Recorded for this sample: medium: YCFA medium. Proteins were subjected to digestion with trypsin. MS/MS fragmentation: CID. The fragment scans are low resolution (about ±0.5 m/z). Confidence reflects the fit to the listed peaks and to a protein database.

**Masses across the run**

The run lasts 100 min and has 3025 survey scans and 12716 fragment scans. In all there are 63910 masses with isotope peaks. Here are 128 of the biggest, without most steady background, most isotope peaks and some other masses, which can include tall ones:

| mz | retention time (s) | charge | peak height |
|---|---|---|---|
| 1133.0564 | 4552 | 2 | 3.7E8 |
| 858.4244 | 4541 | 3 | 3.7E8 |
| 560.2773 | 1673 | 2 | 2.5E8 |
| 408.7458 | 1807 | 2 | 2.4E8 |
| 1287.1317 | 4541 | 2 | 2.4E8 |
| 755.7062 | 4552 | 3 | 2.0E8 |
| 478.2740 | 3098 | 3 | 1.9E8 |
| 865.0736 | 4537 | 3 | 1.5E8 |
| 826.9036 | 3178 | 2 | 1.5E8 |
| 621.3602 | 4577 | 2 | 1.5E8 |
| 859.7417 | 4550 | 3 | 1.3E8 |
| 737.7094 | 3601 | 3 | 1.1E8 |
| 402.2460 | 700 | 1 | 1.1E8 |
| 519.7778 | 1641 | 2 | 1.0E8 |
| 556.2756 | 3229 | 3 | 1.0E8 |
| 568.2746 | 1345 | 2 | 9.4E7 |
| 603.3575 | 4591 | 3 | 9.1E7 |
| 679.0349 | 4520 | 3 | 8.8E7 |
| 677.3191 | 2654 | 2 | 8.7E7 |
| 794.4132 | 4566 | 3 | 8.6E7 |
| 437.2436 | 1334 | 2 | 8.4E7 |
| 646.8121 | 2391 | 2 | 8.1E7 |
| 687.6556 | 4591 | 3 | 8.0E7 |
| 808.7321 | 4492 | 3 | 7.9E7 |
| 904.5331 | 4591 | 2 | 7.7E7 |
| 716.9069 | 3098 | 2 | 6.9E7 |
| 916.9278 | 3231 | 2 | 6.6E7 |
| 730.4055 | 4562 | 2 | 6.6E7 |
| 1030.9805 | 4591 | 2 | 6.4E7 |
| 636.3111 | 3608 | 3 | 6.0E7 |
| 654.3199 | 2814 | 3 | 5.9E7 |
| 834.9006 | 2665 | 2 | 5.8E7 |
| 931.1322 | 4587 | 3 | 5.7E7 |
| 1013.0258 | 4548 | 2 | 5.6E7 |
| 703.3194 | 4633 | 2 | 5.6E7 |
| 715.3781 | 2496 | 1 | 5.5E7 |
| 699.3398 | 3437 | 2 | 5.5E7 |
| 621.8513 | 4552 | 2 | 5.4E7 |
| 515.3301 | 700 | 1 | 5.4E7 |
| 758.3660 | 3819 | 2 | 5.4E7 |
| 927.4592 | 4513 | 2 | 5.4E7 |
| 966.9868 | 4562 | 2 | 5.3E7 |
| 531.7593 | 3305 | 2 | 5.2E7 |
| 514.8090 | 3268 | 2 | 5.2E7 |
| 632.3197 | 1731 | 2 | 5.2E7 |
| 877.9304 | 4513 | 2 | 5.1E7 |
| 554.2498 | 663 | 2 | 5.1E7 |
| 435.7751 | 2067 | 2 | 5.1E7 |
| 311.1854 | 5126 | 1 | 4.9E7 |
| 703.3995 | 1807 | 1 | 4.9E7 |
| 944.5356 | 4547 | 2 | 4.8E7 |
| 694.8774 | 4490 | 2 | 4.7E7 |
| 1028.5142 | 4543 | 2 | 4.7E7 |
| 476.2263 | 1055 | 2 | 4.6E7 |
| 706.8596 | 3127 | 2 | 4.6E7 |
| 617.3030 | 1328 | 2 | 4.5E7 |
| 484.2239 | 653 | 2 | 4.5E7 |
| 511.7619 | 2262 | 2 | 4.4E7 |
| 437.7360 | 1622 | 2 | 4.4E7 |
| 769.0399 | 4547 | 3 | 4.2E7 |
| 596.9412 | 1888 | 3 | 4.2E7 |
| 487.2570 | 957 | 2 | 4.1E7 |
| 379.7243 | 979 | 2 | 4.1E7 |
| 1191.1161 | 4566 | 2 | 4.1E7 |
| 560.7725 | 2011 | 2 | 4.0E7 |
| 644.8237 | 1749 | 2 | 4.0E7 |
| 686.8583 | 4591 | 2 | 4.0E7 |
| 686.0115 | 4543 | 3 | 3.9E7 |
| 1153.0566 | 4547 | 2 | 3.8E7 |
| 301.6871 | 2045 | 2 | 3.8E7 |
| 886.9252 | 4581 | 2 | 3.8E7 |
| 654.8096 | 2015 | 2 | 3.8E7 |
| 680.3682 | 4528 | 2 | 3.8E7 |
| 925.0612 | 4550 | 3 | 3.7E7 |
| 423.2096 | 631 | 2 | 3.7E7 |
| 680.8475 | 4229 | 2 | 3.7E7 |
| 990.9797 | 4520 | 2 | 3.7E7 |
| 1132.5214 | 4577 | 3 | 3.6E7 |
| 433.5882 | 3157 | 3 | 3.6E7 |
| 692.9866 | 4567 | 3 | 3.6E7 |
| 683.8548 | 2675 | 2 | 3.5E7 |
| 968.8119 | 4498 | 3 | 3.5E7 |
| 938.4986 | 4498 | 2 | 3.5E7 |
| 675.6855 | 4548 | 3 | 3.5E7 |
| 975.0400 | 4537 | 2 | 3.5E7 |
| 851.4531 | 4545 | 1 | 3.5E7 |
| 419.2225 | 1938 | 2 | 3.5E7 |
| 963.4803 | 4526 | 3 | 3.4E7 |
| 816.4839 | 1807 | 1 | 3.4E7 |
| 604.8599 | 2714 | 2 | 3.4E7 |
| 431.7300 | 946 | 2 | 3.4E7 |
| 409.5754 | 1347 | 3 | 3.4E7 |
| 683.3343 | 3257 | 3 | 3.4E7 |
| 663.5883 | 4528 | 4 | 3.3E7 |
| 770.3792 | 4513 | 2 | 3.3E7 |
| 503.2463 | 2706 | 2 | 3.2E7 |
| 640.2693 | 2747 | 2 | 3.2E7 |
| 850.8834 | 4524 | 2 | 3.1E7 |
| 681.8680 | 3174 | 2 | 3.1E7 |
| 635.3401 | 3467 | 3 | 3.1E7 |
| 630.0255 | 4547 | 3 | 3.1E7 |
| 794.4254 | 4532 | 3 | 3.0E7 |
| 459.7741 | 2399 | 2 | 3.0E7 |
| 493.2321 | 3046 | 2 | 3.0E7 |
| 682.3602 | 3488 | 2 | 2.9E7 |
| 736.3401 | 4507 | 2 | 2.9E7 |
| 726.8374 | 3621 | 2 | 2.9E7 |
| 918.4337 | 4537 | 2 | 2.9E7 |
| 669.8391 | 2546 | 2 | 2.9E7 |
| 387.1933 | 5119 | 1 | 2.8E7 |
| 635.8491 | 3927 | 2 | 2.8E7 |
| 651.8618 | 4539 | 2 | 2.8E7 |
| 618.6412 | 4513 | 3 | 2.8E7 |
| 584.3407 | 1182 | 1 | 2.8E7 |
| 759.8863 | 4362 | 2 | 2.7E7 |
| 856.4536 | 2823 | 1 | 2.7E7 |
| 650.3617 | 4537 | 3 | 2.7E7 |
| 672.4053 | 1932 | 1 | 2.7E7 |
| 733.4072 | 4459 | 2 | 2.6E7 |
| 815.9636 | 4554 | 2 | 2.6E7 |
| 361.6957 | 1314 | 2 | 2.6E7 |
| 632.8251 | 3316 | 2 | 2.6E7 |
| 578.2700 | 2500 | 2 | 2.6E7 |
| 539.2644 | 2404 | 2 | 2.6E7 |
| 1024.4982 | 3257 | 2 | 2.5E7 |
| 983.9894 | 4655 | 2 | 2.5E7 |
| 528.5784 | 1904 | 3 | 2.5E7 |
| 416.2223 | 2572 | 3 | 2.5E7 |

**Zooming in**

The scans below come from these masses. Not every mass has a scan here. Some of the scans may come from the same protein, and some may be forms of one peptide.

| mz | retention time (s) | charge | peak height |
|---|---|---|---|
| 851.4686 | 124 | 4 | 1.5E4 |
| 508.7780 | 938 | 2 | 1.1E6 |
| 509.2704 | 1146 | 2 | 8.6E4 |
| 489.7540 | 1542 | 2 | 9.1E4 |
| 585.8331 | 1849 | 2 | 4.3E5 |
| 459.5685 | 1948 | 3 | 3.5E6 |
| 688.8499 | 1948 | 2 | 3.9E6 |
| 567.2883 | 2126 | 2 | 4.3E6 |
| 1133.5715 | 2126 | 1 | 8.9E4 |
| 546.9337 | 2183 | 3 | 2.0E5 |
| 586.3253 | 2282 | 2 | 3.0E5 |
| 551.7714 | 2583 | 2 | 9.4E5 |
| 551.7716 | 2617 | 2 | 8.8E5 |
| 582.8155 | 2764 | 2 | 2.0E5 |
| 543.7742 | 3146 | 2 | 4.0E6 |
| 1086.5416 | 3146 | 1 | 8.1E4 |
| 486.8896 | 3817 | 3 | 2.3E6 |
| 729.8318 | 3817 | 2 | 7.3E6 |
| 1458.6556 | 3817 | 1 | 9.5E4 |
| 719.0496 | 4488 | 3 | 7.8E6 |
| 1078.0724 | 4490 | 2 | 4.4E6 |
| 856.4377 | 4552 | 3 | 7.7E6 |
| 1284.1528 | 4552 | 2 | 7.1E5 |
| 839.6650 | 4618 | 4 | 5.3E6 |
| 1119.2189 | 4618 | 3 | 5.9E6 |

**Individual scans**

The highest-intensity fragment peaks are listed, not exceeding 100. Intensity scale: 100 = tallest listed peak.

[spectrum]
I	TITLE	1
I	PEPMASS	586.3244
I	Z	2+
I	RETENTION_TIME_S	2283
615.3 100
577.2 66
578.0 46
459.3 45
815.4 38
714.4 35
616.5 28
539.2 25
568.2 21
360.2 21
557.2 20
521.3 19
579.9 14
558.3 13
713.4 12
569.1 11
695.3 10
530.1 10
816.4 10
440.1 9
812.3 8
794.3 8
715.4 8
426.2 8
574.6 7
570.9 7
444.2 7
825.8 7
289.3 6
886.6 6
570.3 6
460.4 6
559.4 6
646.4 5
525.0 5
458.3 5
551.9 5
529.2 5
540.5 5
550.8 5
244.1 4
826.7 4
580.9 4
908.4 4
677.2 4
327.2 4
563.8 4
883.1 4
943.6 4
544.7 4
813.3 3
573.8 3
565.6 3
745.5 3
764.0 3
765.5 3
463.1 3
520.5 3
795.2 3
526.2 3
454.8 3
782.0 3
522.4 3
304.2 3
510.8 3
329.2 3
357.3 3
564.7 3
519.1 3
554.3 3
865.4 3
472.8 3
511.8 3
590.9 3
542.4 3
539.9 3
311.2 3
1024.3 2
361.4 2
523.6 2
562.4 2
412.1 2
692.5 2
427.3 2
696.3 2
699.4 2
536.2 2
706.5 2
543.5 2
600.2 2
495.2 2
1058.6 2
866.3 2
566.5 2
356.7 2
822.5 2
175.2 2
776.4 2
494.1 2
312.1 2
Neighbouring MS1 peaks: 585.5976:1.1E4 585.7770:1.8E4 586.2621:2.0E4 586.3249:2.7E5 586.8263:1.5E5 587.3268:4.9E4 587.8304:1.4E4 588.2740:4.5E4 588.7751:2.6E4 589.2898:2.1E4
Best candidate: LN[+0.9840]GATVGVVANR
ID confidence: secure
Labelled peaks: [(175.2, "y(1)"), (289.3, "y(2)"), (360.2, "y(3)"), (459.3, "y(4)"), (558.3, "y(5)"), (615.3, "y(6)"), (714.4, "y(7)"), (815.4, "y(8)"), (943.6, "y(10)"), (530.1, "y(11)^2+"), (458.3, "b(5)"), (557.2, "b(6)"), (713.4, "b(8)"), (812.3, "b(9)"), (440.1, "b(5)-H2O"), (539.2, "b(6)-H2O"), (695.3, "b(8)-H2O"), (865.4, "b(10)-H2O"), (329.2, "a(4)"), (577.2, "prec-H2O^2+"), (361.4, "y(3) M+1"), (460.4, "y(4) M+1"), (559.4, "y(5) M+1"), (616.5, "y(6) M+1"), (715.4, "y(7) M+1"), (813.3, "b(9) M+1"), (816.4, "y(8) M+1")]

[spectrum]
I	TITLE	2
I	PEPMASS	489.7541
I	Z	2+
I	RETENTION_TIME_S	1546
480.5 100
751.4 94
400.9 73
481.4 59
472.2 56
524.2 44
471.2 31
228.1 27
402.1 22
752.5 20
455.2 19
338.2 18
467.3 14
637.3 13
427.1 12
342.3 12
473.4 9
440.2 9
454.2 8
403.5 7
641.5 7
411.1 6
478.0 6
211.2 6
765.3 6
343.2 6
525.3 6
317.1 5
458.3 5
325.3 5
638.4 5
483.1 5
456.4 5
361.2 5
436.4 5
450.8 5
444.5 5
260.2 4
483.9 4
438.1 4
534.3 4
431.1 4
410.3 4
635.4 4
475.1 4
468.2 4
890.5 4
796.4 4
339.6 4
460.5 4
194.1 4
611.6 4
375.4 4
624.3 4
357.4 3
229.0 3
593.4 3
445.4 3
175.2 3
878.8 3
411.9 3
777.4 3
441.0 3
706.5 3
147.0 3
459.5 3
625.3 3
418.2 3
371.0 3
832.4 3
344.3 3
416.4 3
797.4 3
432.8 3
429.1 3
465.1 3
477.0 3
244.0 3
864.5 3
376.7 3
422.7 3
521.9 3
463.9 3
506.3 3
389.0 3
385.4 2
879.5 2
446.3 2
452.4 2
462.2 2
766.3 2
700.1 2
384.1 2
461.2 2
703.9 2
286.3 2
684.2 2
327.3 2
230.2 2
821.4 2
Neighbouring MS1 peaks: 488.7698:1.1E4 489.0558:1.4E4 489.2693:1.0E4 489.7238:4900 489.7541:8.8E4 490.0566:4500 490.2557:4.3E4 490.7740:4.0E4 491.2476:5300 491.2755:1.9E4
Best candidate: VQNLGEYR
ID confidence: secure
Labelled peaks: [(175.2, "y(1)"), (338.2, "y(2)"), (467.3, "y(3)"), (524.2, "y(4)"), (637.3, "y(5)"), (751.4, "y(6)"), (440.2, "y(7)^2+"), (228.1, "b(2)"), (342.3, "b(3)"), (455.2, "b(4)"), (211.2, "b(2)-NH3"), (624.3, "b(6)-NH3"), (480.5, "prec-H2O^2+"), (456.4, "b(4) M+1"), (468.2, "y(3) M+1"), (525.3, "y(4) M+1"), (638.4, "y(5) M+1"), (752.5, "y(6) M+1")]

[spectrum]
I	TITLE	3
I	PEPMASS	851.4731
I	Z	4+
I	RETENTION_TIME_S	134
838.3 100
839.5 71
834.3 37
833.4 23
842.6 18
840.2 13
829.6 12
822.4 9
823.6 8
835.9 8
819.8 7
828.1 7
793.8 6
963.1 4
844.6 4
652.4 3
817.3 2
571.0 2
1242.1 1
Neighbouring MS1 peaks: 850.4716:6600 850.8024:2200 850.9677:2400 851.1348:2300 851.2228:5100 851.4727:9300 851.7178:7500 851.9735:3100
Best candidate: not identified

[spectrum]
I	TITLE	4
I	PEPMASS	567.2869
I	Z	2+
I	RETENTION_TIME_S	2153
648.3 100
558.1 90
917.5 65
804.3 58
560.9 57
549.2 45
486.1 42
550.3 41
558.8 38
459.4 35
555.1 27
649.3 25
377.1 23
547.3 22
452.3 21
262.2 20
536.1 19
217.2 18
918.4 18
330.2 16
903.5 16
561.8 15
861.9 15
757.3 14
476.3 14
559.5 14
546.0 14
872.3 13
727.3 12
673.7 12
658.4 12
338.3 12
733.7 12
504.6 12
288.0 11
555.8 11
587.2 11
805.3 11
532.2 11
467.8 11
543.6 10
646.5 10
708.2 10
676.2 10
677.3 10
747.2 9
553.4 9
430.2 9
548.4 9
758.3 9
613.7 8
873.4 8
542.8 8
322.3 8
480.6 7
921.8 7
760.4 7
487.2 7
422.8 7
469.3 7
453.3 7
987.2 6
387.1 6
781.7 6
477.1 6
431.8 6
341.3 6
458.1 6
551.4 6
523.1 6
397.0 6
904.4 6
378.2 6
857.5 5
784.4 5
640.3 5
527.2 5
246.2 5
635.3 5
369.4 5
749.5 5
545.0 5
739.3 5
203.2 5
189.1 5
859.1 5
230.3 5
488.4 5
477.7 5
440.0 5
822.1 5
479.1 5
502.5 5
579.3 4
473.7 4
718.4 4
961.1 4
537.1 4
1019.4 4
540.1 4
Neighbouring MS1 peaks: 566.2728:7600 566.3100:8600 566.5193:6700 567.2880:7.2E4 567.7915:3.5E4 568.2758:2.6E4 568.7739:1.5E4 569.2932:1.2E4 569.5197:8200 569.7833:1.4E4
Best candidate: SELGVTAVDDK
ID confidence: secure
Labelled peaks: [(262.2, "y(2)"), (377.1, "y(3)"), (476.3, "y(4)"), (547.3, "y(5)"), (648.3, "y(6)"), (804.3, "y(8)"), (917.5, "y(9)"), (459.4, "y(9)^2+"), (217.2, "b(2)"), (330.2, "b(3)"), (387.1, "b(4)"), (486.1, "b(5)"), (587.2, "b(6)"), (658.4, "b(7)"), (757.3, "b(8)"), (872.3, "b(9)"), (640.3, "b(7)-H2O"), (189.1, "a(2)"), (558.1, "prec-H2O^2+"), (378.2, "y(3) M+1"), (477.1, "y(4) M+1"), (487.2, "b(5) M+1"), (548.4, "y(5) M+1"), (649.3, "y(6) M+1"), (758.3, "b(8) M+1"), (805.3, "y(8) M+1"), (873.4, "b(9) M+1"), (918.4, "y(9) M+1")]

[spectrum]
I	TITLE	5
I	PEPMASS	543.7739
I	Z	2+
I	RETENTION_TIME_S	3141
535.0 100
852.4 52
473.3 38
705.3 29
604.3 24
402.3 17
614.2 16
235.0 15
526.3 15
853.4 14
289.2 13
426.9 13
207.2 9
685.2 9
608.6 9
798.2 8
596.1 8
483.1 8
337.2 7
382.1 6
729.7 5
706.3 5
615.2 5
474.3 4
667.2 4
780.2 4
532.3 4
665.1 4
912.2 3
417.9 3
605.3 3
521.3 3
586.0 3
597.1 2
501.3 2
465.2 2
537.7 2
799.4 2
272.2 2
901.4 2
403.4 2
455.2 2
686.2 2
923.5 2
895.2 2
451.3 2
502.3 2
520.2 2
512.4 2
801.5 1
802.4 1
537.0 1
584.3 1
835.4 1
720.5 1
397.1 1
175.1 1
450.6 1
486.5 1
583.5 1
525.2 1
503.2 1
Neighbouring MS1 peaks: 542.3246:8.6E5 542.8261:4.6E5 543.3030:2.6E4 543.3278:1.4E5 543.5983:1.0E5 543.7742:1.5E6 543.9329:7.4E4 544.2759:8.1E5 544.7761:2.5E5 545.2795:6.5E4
Best candidate: YAFTMALNR
ID confidence: secure
Labelled peaks: [(289.2, "y(2)"), (402.3, "y(3)"), (473.3, "y(4)"), (604.3, "y(5)"), (705.3, "y(6)"), (852.4, "y(7)"), (426.9, "y(7)^2+"), (235.0, "b(2)"), (382.1, "b(3)"), (483.1, "b(4)"), (614.2, "b(5)"), (685.2, "b(6)"), (798.2, "b(7)"), (912.2, "b(8)"), (272.2, "y(2)-NH3"), (465.2, "b(4)-H2O"), (596.1, "b(5)-H2O"), (667.2, "b(6)-H2O"), (780.2, "b(7)-H2O"), (207.2, "a(2)"), (535.0, "prec-H2O^2+"), (403.4, "y(3) M+1"), (474.3, "y(4) M+1"), (597.1, "b(5)-H2O M+1"), (605.3, "y(5) M+1"), (615.2, "b(5) M+1"), (686.2, "b(6) M+1"), (706.3, "y(6) M+1"), (799.4, "b(7) M+1"), (853.4, "y(7) M+1")]

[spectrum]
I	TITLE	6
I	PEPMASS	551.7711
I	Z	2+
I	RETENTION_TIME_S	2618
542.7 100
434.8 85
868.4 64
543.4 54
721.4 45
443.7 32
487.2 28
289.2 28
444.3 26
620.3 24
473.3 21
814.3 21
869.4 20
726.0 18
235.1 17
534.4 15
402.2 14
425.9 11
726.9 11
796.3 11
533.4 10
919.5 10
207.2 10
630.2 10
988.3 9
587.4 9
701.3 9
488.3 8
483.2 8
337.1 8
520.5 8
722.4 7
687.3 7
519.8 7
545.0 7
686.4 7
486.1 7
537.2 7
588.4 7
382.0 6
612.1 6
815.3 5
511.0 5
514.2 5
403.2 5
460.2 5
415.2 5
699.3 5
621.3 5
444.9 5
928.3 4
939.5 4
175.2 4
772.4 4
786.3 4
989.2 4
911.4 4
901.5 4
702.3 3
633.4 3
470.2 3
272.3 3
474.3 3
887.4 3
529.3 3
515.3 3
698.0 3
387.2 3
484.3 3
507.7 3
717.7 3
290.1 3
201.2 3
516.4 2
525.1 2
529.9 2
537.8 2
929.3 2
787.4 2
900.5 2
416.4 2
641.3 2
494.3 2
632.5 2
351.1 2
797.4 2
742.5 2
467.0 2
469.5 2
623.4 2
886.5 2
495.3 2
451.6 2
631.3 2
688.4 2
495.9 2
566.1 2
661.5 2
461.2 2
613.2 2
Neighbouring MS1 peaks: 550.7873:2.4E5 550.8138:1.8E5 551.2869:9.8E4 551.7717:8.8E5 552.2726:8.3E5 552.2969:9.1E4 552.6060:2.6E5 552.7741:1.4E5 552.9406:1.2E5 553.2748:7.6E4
Compared with scan 5, the neutral mass is about 15.99 Da heavier. Recurring here: that scan's b(2), b(4), y(2), y(3) and y(4). Moved by the same mass: scan 5's b(5) to 630.2, b(6) to 701.3, b(7) to 814.3, y(5) to 620.3, y(6) to 721.4.
Best candidate: YAFTM[+15.9949]ALNR
ID confidence: secure
Labelled peaks: [(175.2, "y(1)"), (289.2, "y(2)"), (402.2, "y(3)"), (473.3, "y(4)"), (620.3, "y(5)"), (721.4, "y(6)"), (868.4, "y(7)"), (434.8, "y(7)^2+"), (939.5, "y(8)"), (235.1, "b(2)"), (483.2, "b(4)"), (630.2, "b(5)"), (701.3, "b(6)"), (814.3, "b(7)"), (425.9, "y(7)-H2O^2+"), (796.3, "b(7)-H2O"), (911.4, "b(8)-NH3"), (207.2, "a(2)"), (542.7, "prec-H2O^2+"), (403.2, "y(3) M+1"), (474.3, "y(4) M+1"), (484.3, "b(4) M+1"), (621.3, "y(5) M+1"), (631.3, "b(5) M+1"), (702.3, "b(6) M+1"), (722.4, "y(6) M+1"), (797.4, "b(7)-H2O M+1"), (815.3, "b(7) M+1"), (869.4, "y(7) M+1")]

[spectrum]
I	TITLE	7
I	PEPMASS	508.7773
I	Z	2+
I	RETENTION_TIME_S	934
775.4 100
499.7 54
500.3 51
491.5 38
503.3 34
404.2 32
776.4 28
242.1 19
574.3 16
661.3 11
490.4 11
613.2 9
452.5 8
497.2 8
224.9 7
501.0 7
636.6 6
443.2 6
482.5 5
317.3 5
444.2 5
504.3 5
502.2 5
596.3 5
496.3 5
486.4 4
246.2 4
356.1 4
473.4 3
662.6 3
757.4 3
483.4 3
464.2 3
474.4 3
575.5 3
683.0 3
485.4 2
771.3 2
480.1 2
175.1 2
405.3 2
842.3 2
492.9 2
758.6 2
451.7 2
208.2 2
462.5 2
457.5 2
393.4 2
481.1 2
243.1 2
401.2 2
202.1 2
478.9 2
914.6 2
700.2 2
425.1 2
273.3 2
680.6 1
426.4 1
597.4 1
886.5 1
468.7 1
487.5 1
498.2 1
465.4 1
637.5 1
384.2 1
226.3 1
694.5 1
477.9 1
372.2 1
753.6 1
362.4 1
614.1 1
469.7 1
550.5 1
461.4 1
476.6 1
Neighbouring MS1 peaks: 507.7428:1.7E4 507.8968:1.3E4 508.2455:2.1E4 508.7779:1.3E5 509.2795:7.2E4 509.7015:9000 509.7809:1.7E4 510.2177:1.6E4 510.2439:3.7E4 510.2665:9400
Best candidate: LQNSAVSAAR
ID confidence: secure
Labelled peaks: [(175.1, "y(1)"), (246.2, "y(2)"), (317.3, "y(3)"), (404.2, "y(4)"), (503.3, "y(5)"), (574.3, "y(6)"), (661.3, "y(7)"), (775.4, "y(8)"), (452.5, "y(9)^2+"), (242.1, "b(2)"), (356.1, "b(3)"), (443.2, "b(4)"), (613.2, "b(6)"), (771.3, "b(8)"), (757.4, "y(8)-H2O"), (496.3, "b(5)-H2O"), (497.2, "b(5)-NH3"), (596.3, "b(6)-NH3"), (499.7, "prec-H2O^2+"), (405.3, "y(4) M+1"), (498.2, "b(5)-NH3 M+1"), (504.3, "y(5) M+1"), (575.5, "y(6) M+1"), (597.4, "b(6)-NH3 M+1"), (614.1, "b(6) M+1"), (776.4, "y(8) M+1")]

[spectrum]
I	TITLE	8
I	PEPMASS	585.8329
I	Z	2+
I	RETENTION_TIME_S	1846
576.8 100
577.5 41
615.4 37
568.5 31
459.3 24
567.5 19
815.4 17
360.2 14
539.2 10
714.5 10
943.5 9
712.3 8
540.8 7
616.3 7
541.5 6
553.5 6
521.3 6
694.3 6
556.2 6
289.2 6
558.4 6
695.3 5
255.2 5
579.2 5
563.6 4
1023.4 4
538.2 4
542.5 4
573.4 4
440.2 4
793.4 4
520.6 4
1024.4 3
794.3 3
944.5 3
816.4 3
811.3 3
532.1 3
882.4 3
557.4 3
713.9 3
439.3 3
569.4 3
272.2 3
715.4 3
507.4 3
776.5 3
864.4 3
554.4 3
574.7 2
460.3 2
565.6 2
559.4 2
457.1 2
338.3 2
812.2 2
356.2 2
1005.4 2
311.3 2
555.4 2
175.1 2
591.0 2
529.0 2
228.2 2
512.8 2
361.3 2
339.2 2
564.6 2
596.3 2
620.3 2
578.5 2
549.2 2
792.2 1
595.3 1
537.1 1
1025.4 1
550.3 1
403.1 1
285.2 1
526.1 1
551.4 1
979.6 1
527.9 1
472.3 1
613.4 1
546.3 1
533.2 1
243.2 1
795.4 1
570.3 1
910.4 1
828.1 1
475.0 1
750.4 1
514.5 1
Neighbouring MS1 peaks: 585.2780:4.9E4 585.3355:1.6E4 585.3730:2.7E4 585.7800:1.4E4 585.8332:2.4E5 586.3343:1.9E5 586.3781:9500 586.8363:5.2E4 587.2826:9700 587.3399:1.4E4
Compared with scan 1, this peptide measures about 0.98 Da lighter. The peaks in common include that scan's y(2), y(3), y(4), y(5), y(6), y(7), y(8) and y(10).
Best candidate: LNGATVGVVANR
ID confidence: secure
Labelled peaks: [(289.2, "y(2)"), (360.2, "y(3)"), (459.3, "y(4)"), (558.4, "y(5)"), (615.4, "y(6)"), (714.5, "y(7)"), (815.4, "y(8)"), (943.5, "y(10)"), (272.2, "y(2)-NH3"), (439.3, "b(5)-H2O"), (440.2, "b(5)-NH3"), (538.2, "b(6)-H2O"), (539.2, "b(6)-NH3"), (694.3, "b(8)-H2O"), (576.8, "prec-H2O^2+"), (361.3, "y(3) M+1"), (460.3, "y(4) M+1"), (559.4, "y(5) M+1"), (616.3, "y(6) M+1"), (715.4, "y(7) M+1"), (816.4, "y(8) M+1"), (944.5, "y(10) M+1")]

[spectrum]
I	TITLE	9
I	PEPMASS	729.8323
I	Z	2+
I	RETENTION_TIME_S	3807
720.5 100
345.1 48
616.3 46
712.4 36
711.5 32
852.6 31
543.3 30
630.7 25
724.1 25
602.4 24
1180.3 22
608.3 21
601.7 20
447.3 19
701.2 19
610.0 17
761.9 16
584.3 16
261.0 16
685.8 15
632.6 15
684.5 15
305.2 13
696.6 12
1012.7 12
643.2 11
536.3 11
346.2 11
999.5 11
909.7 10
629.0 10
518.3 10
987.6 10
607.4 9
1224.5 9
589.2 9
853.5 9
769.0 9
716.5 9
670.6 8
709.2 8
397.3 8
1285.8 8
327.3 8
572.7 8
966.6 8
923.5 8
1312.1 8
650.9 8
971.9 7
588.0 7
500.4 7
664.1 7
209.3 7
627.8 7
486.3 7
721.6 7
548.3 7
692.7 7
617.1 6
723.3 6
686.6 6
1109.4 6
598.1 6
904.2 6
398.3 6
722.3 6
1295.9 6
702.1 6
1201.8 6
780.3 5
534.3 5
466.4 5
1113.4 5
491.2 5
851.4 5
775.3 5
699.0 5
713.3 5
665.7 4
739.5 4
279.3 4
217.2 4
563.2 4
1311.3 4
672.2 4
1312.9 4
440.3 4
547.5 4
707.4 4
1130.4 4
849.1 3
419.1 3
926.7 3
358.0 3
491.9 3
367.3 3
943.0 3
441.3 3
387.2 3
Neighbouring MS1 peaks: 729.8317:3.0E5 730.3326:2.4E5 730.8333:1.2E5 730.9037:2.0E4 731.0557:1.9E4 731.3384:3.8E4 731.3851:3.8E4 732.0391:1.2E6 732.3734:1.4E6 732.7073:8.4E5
Best candidate: YDADAALEYWNK
ID confidence: secure
Labelled peaks: [(447.3, "y(3)"), (739.5, "y(5)"), (852.6, "y(6)"), (923.5, "y(7)"), (279.3, "b(2)"), (536.3, "b(5)"), (607.4, "b(6)"), (720.5, "b(7)"), (1012.7, "b(9)"), (722.3, "y(5)-NH3"), (518.3, "b(5)-H2O"), (589.2, "b(6)-H2O"), (261.0, "b(2)-H2O or y(2)"), (721.6, "b(7) M+1"), (853.5, "y(6) M+1")]

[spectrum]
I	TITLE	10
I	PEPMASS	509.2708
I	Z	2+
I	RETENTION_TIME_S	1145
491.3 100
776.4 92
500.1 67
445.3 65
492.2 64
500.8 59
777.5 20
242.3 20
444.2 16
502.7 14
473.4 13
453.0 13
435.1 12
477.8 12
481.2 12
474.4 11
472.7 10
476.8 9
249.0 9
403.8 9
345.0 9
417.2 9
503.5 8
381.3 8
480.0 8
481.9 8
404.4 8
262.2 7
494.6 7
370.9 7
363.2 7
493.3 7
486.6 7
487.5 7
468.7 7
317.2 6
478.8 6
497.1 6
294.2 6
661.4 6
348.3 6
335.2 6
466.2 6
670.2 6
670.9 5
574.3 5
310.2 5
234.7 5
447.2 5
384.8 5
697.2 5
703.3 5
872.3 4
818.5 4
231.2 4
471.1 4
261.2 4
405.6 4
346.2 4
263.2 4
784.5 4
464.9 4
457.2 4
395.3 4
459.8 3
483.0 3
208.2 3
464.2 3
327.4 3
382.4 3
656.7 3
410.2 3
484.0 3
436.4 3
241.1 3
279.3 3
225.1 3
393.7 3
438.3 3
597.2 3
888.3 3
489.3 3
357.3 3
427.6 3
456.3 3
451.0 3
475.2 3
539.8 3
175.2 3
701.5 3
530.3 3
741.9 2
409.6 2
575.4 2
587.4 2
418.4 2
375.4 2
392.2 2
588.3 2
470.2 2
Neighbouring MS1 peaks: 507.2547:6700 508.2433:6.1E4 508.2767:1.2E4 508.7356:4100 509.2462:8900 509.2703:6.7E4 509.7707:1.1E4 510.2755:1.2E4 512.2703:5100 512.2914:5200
Relative to scan 7, this peptide measures about 0.99 Da heavier. Shared peaks include that scan's b(2), y(1), y(3), y(6) and y(7).
Best candidate: LQN[+0.9840]SAVSAAR
ID confidence: secure
Labelled peaks: [(175.2, "y(1)"), (317.2, "y(3)"), (574.3, "y(6)"), (661.4, "y(7)"), (776.4, "y(8)"), (453.0, "y(9)^2+"), (242.3, "b(2)"), (357.3, "b(3)"), (444.2, "b(4)"), (701.5, "b(7)"), (225.1, "b(2)-NH3"), (500.1, "prec-H2O^2+"), (575.4, "y(6) M+1"), (777.5, "y(8) M+1")]

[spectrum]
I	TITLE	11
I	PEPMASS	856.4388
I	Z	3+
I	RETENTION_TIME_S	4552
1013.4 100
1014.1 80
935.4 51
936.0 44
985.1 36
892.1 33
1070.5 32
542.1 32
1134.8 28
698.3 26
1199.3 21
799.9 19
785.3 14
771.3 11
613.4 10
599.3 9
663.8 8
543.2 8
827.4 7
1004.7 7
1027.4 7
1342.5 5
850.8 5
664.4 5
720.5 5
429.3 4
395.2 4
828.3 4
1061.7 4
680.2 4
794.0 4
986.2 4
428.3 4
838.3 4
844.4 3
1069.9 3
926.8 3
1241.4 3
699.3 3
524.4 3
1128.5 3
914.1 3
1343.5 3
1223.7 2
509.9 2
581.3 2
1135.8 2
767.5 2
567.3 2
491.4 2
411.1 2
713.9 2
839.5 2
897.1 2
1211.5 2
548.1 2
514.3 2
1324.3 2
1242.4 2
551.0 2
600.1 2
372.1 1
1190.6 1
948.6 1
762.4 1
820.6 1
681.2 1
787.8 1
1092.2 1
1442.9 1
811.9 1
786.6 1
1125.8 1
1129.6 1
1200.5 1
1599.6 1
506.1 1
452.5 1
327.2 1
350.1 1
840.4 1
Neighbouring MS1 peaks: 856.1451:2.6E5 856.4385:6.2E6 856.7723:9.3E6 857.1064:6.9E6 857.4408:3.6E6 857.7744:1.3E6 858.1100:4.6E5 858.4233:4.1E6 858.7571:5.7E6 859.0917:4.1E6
Best candidate: GLEELGVSEITITMIHDADDAPIK
ID confidence: secure
Labelled peaks: [(428.3, "y(4)"), (844.4, "y(8)"), (613.4, "y(11)^2+"), (663.8, "y(12)^2+"), (720.5, "y(13)^2+"), (771.3, "y(14)^2+"), (827.4, "y(15)^2+"), (892.1, "y(16)^2+"), (935.4, "y(17)^2+"), (985.1, "y(18)^2+"), (1013.4, "y(19)^2+"), (1069.9, "y(20)^2+"), (1134.8, "y(21)^2+"), (1199.3, "y(22)^2+"), (799.9, "y(22)^3+"), (542.1, "b(5)"), (599.3, "b(6)"), (698.3, "b(7)"), (785.3, "b(8)"), (1027.4, "b(10)"), (1128.5, "b(11)"), (1241.4, "b(12)"), (1342.5, "b(13)"), (1070.5, "b(20)^2+"), (680.2, "b(7)-H2O"), (600.1, "b(6) M+1"), (681.2, "b(7)-H2O M+1"), (699.3, "b(7) M+1"), (1129.6, "b(11) M+1"), (1242.4, "b(12) M+1"), (1343.5, "b(13) M+1")]

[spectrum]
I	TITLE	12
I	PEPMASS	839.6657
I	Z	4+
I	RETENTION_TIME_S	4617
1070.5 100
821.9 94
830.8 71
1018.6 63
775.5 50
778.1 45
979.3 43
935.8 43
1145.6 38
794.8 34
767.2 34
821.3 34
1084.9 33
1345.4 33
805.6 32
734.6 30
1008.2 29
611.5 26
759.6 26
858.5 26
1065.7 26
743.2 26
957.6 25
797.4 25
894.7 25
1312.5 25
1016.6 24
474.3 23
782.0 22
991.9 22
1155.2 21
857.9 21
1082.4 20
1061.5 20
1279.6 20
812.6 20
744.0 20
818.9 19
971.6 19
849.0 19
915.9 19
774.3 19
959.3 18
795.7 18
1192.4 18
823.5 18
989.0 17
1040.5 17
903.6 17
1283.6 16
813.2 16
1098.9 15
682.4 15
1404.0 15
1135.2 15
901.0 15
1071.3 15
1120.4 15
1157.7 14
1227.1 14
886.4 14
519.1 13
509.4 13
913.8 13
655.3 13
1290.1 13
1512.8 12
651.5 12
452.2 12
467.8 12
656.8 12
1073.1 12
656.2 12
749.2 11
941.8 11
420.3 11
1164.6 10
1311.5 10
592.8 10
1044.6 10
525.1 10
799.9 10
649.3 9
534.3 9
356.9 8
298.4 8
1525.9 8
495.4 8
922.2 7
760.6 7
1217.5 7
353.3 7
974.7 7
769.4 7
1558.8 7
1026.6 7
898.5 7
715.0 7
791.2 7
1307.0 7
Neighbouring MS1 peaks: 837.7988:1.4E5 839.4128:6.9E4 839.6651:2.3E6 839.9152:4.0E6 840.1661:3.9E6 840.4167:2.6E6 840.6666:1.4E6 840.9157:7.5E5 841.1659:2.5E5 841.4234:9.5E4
Best candidate: AVDPEVASEYSYMLSDIGQIVNAQEIIDGTK
ID confidence: secure
Labelled peaks: [(420.3, "y(4)"), (775.5, "y(7)"), (903.6, "y(8)"), (974.7, "y(9)"), (715.0, "y(13)^2+"), (799.9, "y(15)^2+"), (857.9, "y(16)^2+"), (901.0, "y(17)^2+"), (611.5, "b(6)"), (682.4, "b(7)"), (769.4, "b(8)"), (898.5, "b(9)"), (1061.5, "b(10)"), (1311.5, "b(12)"), (821.9, "b(15)^2+"), (935.8, "b(17)^2+"), (1084.9, "b(20)^2+"), (1227.1, "b(23)^2+"), (886.4, "y(8)-NH3"), (791.2, "y(15)-H2O^2+"), (957.6, "y(18)^2+ or y(9)-NH3"), (1283.6, "y(12)-NH3 or a(12)")]

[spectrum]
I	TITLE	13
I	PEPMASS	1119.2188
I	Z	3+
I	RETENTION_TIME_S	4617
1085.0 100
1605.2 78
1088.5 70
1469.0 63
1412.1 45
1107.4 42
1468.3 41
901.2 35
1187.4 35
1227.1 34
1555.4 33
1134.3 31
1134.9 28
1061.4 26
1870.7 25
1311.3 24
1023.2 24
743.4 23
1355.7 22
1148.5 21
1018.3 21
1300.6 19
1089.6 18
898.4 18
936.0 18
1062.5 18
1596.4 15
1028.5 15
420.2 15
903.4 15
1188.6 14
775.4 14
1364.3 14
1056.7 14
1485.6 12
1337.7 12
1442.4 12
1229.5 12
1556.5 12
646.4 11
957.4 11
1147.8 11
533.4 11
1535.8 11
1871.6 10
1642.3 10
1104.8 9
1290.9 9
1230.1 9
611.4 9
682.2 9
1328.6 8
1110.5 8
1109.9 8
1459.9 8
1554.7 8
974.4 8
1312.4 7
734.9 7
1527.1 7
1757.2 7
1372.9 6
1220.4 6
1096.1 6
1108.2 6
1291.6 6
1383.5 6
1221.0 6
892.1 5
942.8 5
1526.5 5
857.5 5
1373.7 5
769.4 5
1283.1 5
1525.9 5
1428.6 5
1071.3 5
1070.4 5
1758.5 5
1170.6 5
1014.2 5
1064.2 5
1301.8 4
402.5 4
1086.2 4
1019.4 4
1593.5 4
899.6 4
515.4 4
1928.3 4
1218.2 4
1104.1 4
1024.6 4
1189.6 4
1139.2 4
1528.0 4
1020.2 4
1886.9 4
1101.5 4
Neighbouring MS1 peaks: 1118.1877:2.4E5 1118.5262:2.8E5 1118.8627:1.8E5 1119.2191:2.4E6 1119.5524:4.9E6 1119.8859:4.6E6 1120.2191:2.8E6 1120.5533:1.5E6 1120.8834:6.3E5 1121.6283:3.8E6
The same neutral mass as scan 12, in a different charge state and at about the same time. The peaks in common include scan 12's b(20)^2+, b(23)^2+, y(4), y(7), y(8), y(9), y(16)^2+ and y(17)^2+.
Best candidate: AVDPEVASEYSYMLSDIGQIVNAQEIIDGTK
ID confidence: secure
Labelled peaks: [(420.2, "y(4)"), (646.4, "y(6)"), (775.4, "y(7)"), (903.4, "y(8)"), (974.4, "y(9)"), (1088.5, "y(10)"), (1187.4, "y(11)"), (1300.6, "y(12)"), (1428.6, "y(13)"), (1485.6, "y(14)"), (743.4, "y(14)^2+"), (857.5, "y(16)^2+"), (901.2, "y(17)^2+"), (1023.2, "y(19)^2+"), (1104.8, "y(20)^2+"), (1147.8, "y(21)^2+"), (1229.5, "y(22)^2+"), (1337.7, "y(24)^2+"), (1372.9, "y(25)^2+"), (1535.8, "y(28)^2+"), (611.4, "b(6)"), (682.2, "b(7)"), (769.4, "b(8)"), (898.4, "b(9)"), (1061.4, "b(10)"), (1311.3, "b(12)"), (1442.4, "b(13)"), (1555.4, "b(14)"), (1870.7, "b(17)"), (936.0, "b(17)^2+"), (1028.5, "b(19)^2+"), (1085.0, "b(20)^2+"), (1134.3, "b(21)^2+"), (1227.1, "b(23)^2+"), (1290.9, "b(24)^2+"), (1355.7, "b(25)^2+"), (1412.1, "b(26)^2+"), (1469.0, "b(27)^2+"), (1554.7, "b(29)^2+"), (1605.2, "b(30)^2+"), (1070.4, "y(10)-H2O"), (1328.6, "y(24)-H2O^2+"), (1364.3, "y(25)-H2O^2+"), (957.4, "y(18)^2+ or y(9)-NH3"), (899.6, "b(9) M+1"), (1062.5, "b(10) M+1"), (1089.6, "y(10) M+1"), (1312.4, "b(12) M+1"), (1556.5, "b(14) M+1"), (1871.6, "b(17) M+1")]

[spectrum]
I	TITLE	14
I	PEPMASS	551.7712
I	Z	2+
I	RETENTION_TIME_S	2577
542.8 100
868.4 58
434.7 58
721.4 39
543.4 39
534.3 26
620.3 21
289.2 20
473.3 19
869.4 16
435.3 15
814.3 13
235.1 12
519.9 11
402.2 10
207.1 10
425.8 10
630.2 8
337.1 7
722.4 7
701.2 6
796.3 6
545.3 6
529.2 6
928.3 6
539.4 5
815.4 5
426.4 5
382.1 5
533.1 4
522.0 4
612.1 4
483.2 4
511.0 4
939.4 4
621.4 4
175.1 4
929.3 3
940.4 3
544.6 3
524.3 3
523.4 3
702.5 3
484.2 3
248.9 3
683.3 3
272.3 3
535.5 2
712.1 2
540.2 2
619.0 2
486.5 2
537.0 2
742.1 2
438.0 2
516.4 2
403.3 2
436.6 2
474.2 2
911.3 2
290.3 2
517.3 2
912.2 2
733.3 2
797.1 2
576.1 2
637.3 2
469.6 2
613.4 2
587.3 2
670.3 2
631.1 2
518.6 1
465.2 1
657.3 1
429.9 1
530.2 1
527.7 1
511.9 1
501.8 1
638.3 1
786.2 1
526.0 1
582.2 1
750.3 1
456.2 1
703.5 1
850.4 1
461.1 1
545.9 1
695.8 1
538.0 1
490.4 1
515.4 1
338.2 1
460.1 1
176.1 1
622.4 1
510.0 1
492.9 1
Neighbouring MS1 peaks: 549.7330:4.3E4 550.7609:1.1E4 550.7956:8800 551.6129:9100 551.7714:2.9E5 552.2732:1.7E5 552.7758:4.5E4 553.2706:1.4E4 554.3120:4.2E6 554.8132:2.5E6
The same precursor as scan 6. Shared peaks include scan 6's y(2), y(3), y(4), y(5), y(6), y(7), y(7)^2+ and y(8).
Best candidate: YAFTM[+15.9949]ALNR
ID confidence: secure
Labelled peaks: [(175.1, "y(1)"), (289.2, "y(2)"), (402.2, "y(3)"), (473.3, "y(4)"), (620.3, "y(5)"), (721.4, "y(6)"), (868.4, "y(7)"), (434.7, "y(7)^2+"), (939.4, "y(8)"), (235.1, "b(2)"), (382.1, "b(3)"), (483.2, "b(4)"), (630.2, "b(5)"), (701.2, "b(6)"), (814.3, "b(7)"), (425.8, "y(7)-H2O^2+"), (683.3, "b(6)-H2O"), (796.3, "b(7)-H2O"), (207.1, "a(2)"), (542.8, "prec-H2O^2+"), (403.3, "y(3) M+1"), (474.2, "y(4) M+1"), (621.4, "y(5) M+1"), (631.1, "b(5) M+1"), (722.4, "y(6) M+1"), (797.1, "b(7)-H2O M+1"), (815.4, "b(7) M+1"), (869.4, "y(7) M+1")]

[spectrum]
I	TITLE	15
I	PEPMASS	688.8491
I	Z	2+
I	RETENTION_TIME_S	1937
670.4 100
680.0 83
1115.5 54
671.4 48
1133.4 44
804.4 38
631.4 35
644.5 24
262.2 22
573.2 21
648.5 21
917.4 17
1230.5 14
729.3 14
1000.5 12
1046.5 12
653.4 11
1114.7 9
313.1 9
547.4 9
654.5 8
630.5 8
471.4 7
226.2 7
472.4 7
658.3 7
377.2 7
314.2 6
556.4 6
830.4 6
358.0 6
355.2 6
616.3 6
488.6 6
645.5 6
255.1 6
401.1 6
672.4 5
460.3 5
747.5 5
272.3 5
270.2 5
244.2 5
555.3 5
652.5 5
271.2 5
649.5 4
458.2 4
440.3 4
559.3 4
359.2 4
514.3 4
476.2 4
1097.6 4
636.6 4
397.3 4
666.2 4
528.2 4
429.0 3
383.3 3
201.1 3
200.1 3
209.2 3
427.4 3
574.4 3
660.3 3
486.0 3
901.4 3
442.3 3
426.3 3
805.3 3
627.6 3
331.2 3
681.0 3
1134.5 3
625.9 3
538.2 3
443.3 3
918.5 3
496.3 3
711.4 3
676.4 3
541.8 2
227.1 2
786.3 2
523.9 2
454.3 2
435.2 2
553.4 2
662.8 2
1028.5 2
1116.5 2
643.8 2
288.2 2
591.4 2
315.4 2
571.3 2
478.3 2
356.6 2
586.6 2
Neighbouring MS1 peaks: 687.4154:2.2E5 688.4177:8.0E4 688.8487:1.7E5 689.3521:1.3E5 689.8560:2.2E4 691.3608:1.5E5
Compared with scan 4, the neutral mass is about 243.12 Da heavier. Shared peaks include that scan's y(2), y(3), y(4), y(5), y(8) and y(9). Shifted by that mass: that scan's b(3) to 573.2 (b(5) here), b(5) to 729.3 (b(7) here), b(6) to 830.4 (b(8) here), b(7) to 901.4 (b(9) here), b(8) to 1000.5 (b(10) here).
Best candidate: DKSELGVTAVDDK
ID confidence: secure
Labelled peaks: [(262.2, "y(2)"), (377.2, "y(3)"), (476.2, "y(4)"), (547.4, "y(5)"), (804.4, "y(8)"), (917.4, "y(9)"), (1046.5, "y(10)"), (1133.4, "y(11)"), (631.4, "y(12)^2+"), (331.2, "b(3)"), (573.2, "b(5)"), (729.3, "b(7)"), (830.4, "b(8)"), (901.4, "b(9)"), (1000.5, "b(10)"), (1115.5, "b(11)"), (1230.5, "b(12)"), (786.3, "y(8)-H2O"), (1028.5, "y(10)-H2O"), (313.1, "b(3)-H2O"), (555.3, "b(5)-H2O"), (680.0, "prec-H2O^2+"), (574.4, "b(5) M+1"), (805.3, "y(8) M+1"), (918.5, "y(9) M+1"), (1134.5, "y(11) M+1")]

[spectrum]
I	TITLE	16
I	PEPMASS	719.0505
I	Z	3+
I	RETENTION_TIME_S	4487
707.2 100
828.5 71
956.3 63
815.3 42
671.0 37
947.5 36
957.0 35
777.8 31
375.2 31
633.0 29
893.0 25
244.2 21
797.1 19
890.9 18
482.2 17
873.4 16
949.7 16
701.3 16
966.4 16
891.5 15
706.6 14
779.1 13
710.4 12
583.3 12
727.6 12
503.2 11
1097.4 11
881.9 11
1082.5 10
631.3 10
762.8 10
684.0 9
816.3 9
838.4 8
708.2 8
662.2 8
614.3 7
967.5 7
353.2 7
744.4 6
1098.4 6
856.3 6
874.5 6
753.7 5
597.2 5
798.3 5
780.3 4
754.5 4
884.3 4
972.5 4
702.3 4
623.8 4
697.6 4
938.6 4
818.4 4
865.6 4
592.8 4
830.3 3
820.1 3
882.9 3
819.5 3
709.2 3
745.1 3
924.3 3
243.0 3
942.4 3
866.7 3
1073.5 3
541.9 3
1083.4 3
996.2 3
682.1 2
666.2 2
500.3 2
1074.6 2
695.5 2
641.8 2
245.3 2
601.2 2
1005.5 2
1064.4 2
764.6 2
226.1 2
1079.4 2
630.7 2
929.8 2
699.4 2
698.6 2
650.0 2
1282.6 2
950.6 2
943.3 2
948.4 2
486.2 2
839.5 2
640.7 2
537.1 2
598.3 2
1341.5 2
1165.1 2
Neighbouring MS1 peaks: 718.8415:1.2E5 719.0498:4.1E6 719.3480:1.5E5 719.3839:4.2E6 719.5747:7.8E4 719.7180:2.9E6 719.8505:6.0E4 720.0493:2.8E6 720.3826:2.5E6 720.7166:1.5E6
Best candidate: EQLETTLPGLTVELQQMPK
ID confidence: secure
Labelled peaks: [(244.2, "y(2)"), (375.2, "y(3)"), (503.2, "y(4)"), (631.3, "y(5)"), (744.4, "y(6)"), (873.4, "y(7)"), (972.5, "y(8)"), (1073.5, "y(9)"), (671.0, "y(12)^2+"), (727.6, "y(13)^2+"), (777.8, "y(14)^2+"), (828.5, "y(15)^2+"), (893.0, "y(16)^2+"), (949.7, "y(17)^2+"), (500.3, "b(4)"), (601.2, "b(5)"), (815.3, "b(7)"), (1082.5, "b(10)"), (541.9, "b(10)^2+"), (1282.6, "b(12)"), (641.8, "b(12)^2+"), (706.6, "b(13)^2+"), (762.8, "b(14)^2+"), (890.9, "b(16)^2+"), (956.3, "b(17)^2+"), (226.1, "y(2)-H2O"), (353.2, "b(3)-H2O"), (482.2, "b(4)-H2O"), (633.0, "b(12)-H2O^2+"), (881.9, "b(16)-H2O^2+"), (947.5, "b(17)-H2O^2+"), (583.3, "b(5)-H2O or b(11)-H2O^2+"), (816.3, "b(7) M+1"), (874.5, "y(7) M+1"), (1083.4, "b(10) M+1")]

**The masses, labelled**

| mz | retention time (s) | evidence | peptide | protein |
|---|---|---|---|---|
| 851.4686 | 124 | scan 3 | unknown | - |
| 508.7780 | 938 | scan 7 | LQNSAVSAAR | Acetyl-CoA carboxylase, carboxyltransferase component (A0A1M5ZIK5) |
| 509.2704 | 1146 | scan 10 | LQN[+0.9840]SAVSAAR | Acetyl-CoA carboxylase, carboxyltransferase component (A0A1M5ZIK5) |
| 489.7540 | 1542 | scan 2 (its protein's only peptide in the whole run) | VQNLGEYR | Beta-galactosidase (A0A1M5YXQ5) (rests on one peptide) |
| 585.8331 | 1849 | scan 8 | LNGATVGVVANR | Acetyl-CoA carboxylase, carboxyltransferase component (A0A1M5ZIK5) |
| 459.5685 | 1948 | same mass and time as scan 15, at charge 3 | DKSELGVTAVDDK | Oligopeptide transport system substrate-binding protein (A0A1M6B0Y4) |
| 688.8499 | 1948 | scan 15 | DKSELGVTAVDDK | Oligopeptide transport system substrate-binding protein (A0A1M6B0Y4) |
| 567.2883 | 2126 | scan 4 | SELGVTAVDDK | Oligopeptide transport system substrate-binding protein (A0A1M6B0Y4) |
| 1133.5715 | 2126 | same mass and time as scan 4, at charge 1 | SELGVTAVDDK | Oligopeptide transport system substrate-binding protein (A0A1M6B0Y4) |
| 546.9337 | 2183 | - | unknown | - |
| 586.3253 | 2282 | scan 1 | LN[+0.9840]GATVGVVANR | Acetyl-CoA carboxylase, carboxyltransferase component (A0A1M5ZIK5) |
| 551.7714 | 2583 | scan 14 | YAFTM[+15.9949]ALNR | Oligopeptide transport system substrate-binding protein (A0A1M6B0Y4) |
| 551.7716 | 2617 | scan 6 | YAFTM[+15.9949]ALNR | Oligopeptide transport system substrate-binding protein (A0A1M6B0Y4) |
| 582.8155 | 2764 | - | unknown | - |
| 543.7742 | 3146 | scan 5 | YAFTMALNR | Oligopeptide transport system substrate-binding protein (A0A1M6B0Y4) |
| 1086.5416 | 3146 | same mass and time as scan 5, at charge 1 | YAFTMALNR | Oligopeptide transport system substrate-binding protein (A0A1M6B0Y4) |
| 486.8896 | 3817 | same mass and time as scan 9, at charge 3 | YDADAALEYWNK | Oligopeptide transport system substrate-binding protein (A0A1M6B0Y4) |
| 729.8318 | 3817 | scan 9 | YDADAALEYWNK | Oligopeptide transport system substrate-binding protein (A0A1M6B0Y4) |
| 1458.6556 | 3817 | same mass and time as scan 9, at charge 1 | YDADAALEYWNK | Oligopeptide transport system substrate-binding protein (A0A1M6B0Y4) |
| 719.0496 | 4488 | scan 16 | EQLETTLPGLTVELQQMPK | Oligopeptide transport system substrate-binding protein (A0A1M6B0Y4) |
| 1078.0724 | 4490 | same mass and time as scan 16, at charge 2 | EQLETTLPGLTVELQQMPK | Oligopeptide transport system substrate-binding protein (A0A1M6B0Y4) |
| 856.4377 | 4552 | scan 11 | GLEELGVSEITITMIHDADDAPIK | Oligopeptide transport system substrate-binding protein (A0A1M6B0Y4) |
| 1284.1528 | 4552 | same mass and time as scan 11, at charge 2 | GLEELGVSEITITMIHDADDAPIK | Oligopeptide transport system substrate-binding protein (A0A1M6B0Y4) |
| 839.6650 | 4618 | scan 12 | AVDPEVASEYSYMLSDIGQIVNAQEIIDGTK | Oligopeptide transport system substrate-binding protein (A0A1M6B0Y4) |
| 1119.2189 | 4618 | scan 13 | AVDPEVASEYSYMLSDIGQIVNAQEIIDGTK | Oligopeptide transport system substrate-binding protein (A0A1M6B0Y4) |

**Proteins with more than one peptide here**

- Scans 1, 7, 8 and 10: 2 peptides of Acetyl-CoA carboxylase, carboxyltransferase component (SAMN02745229_02303, A0A1M5ZIK5, Butyrivibrio fibrisolvens). These scans cover residues 275-286 and 425-434 of its 473 residues.
- Scans 4, 5, 6, 9, 11, 12, 13, 14, 15 and 16: 7 peptides of Oligopeptide transport system substrate-binding protein (SAMN02745229_03056, A0A1M6B0Y4, Butyrivibrio fibrisolvens). These scans cover residues 140-183, 331-339, 384-419 and 426-444 of its 565 residues.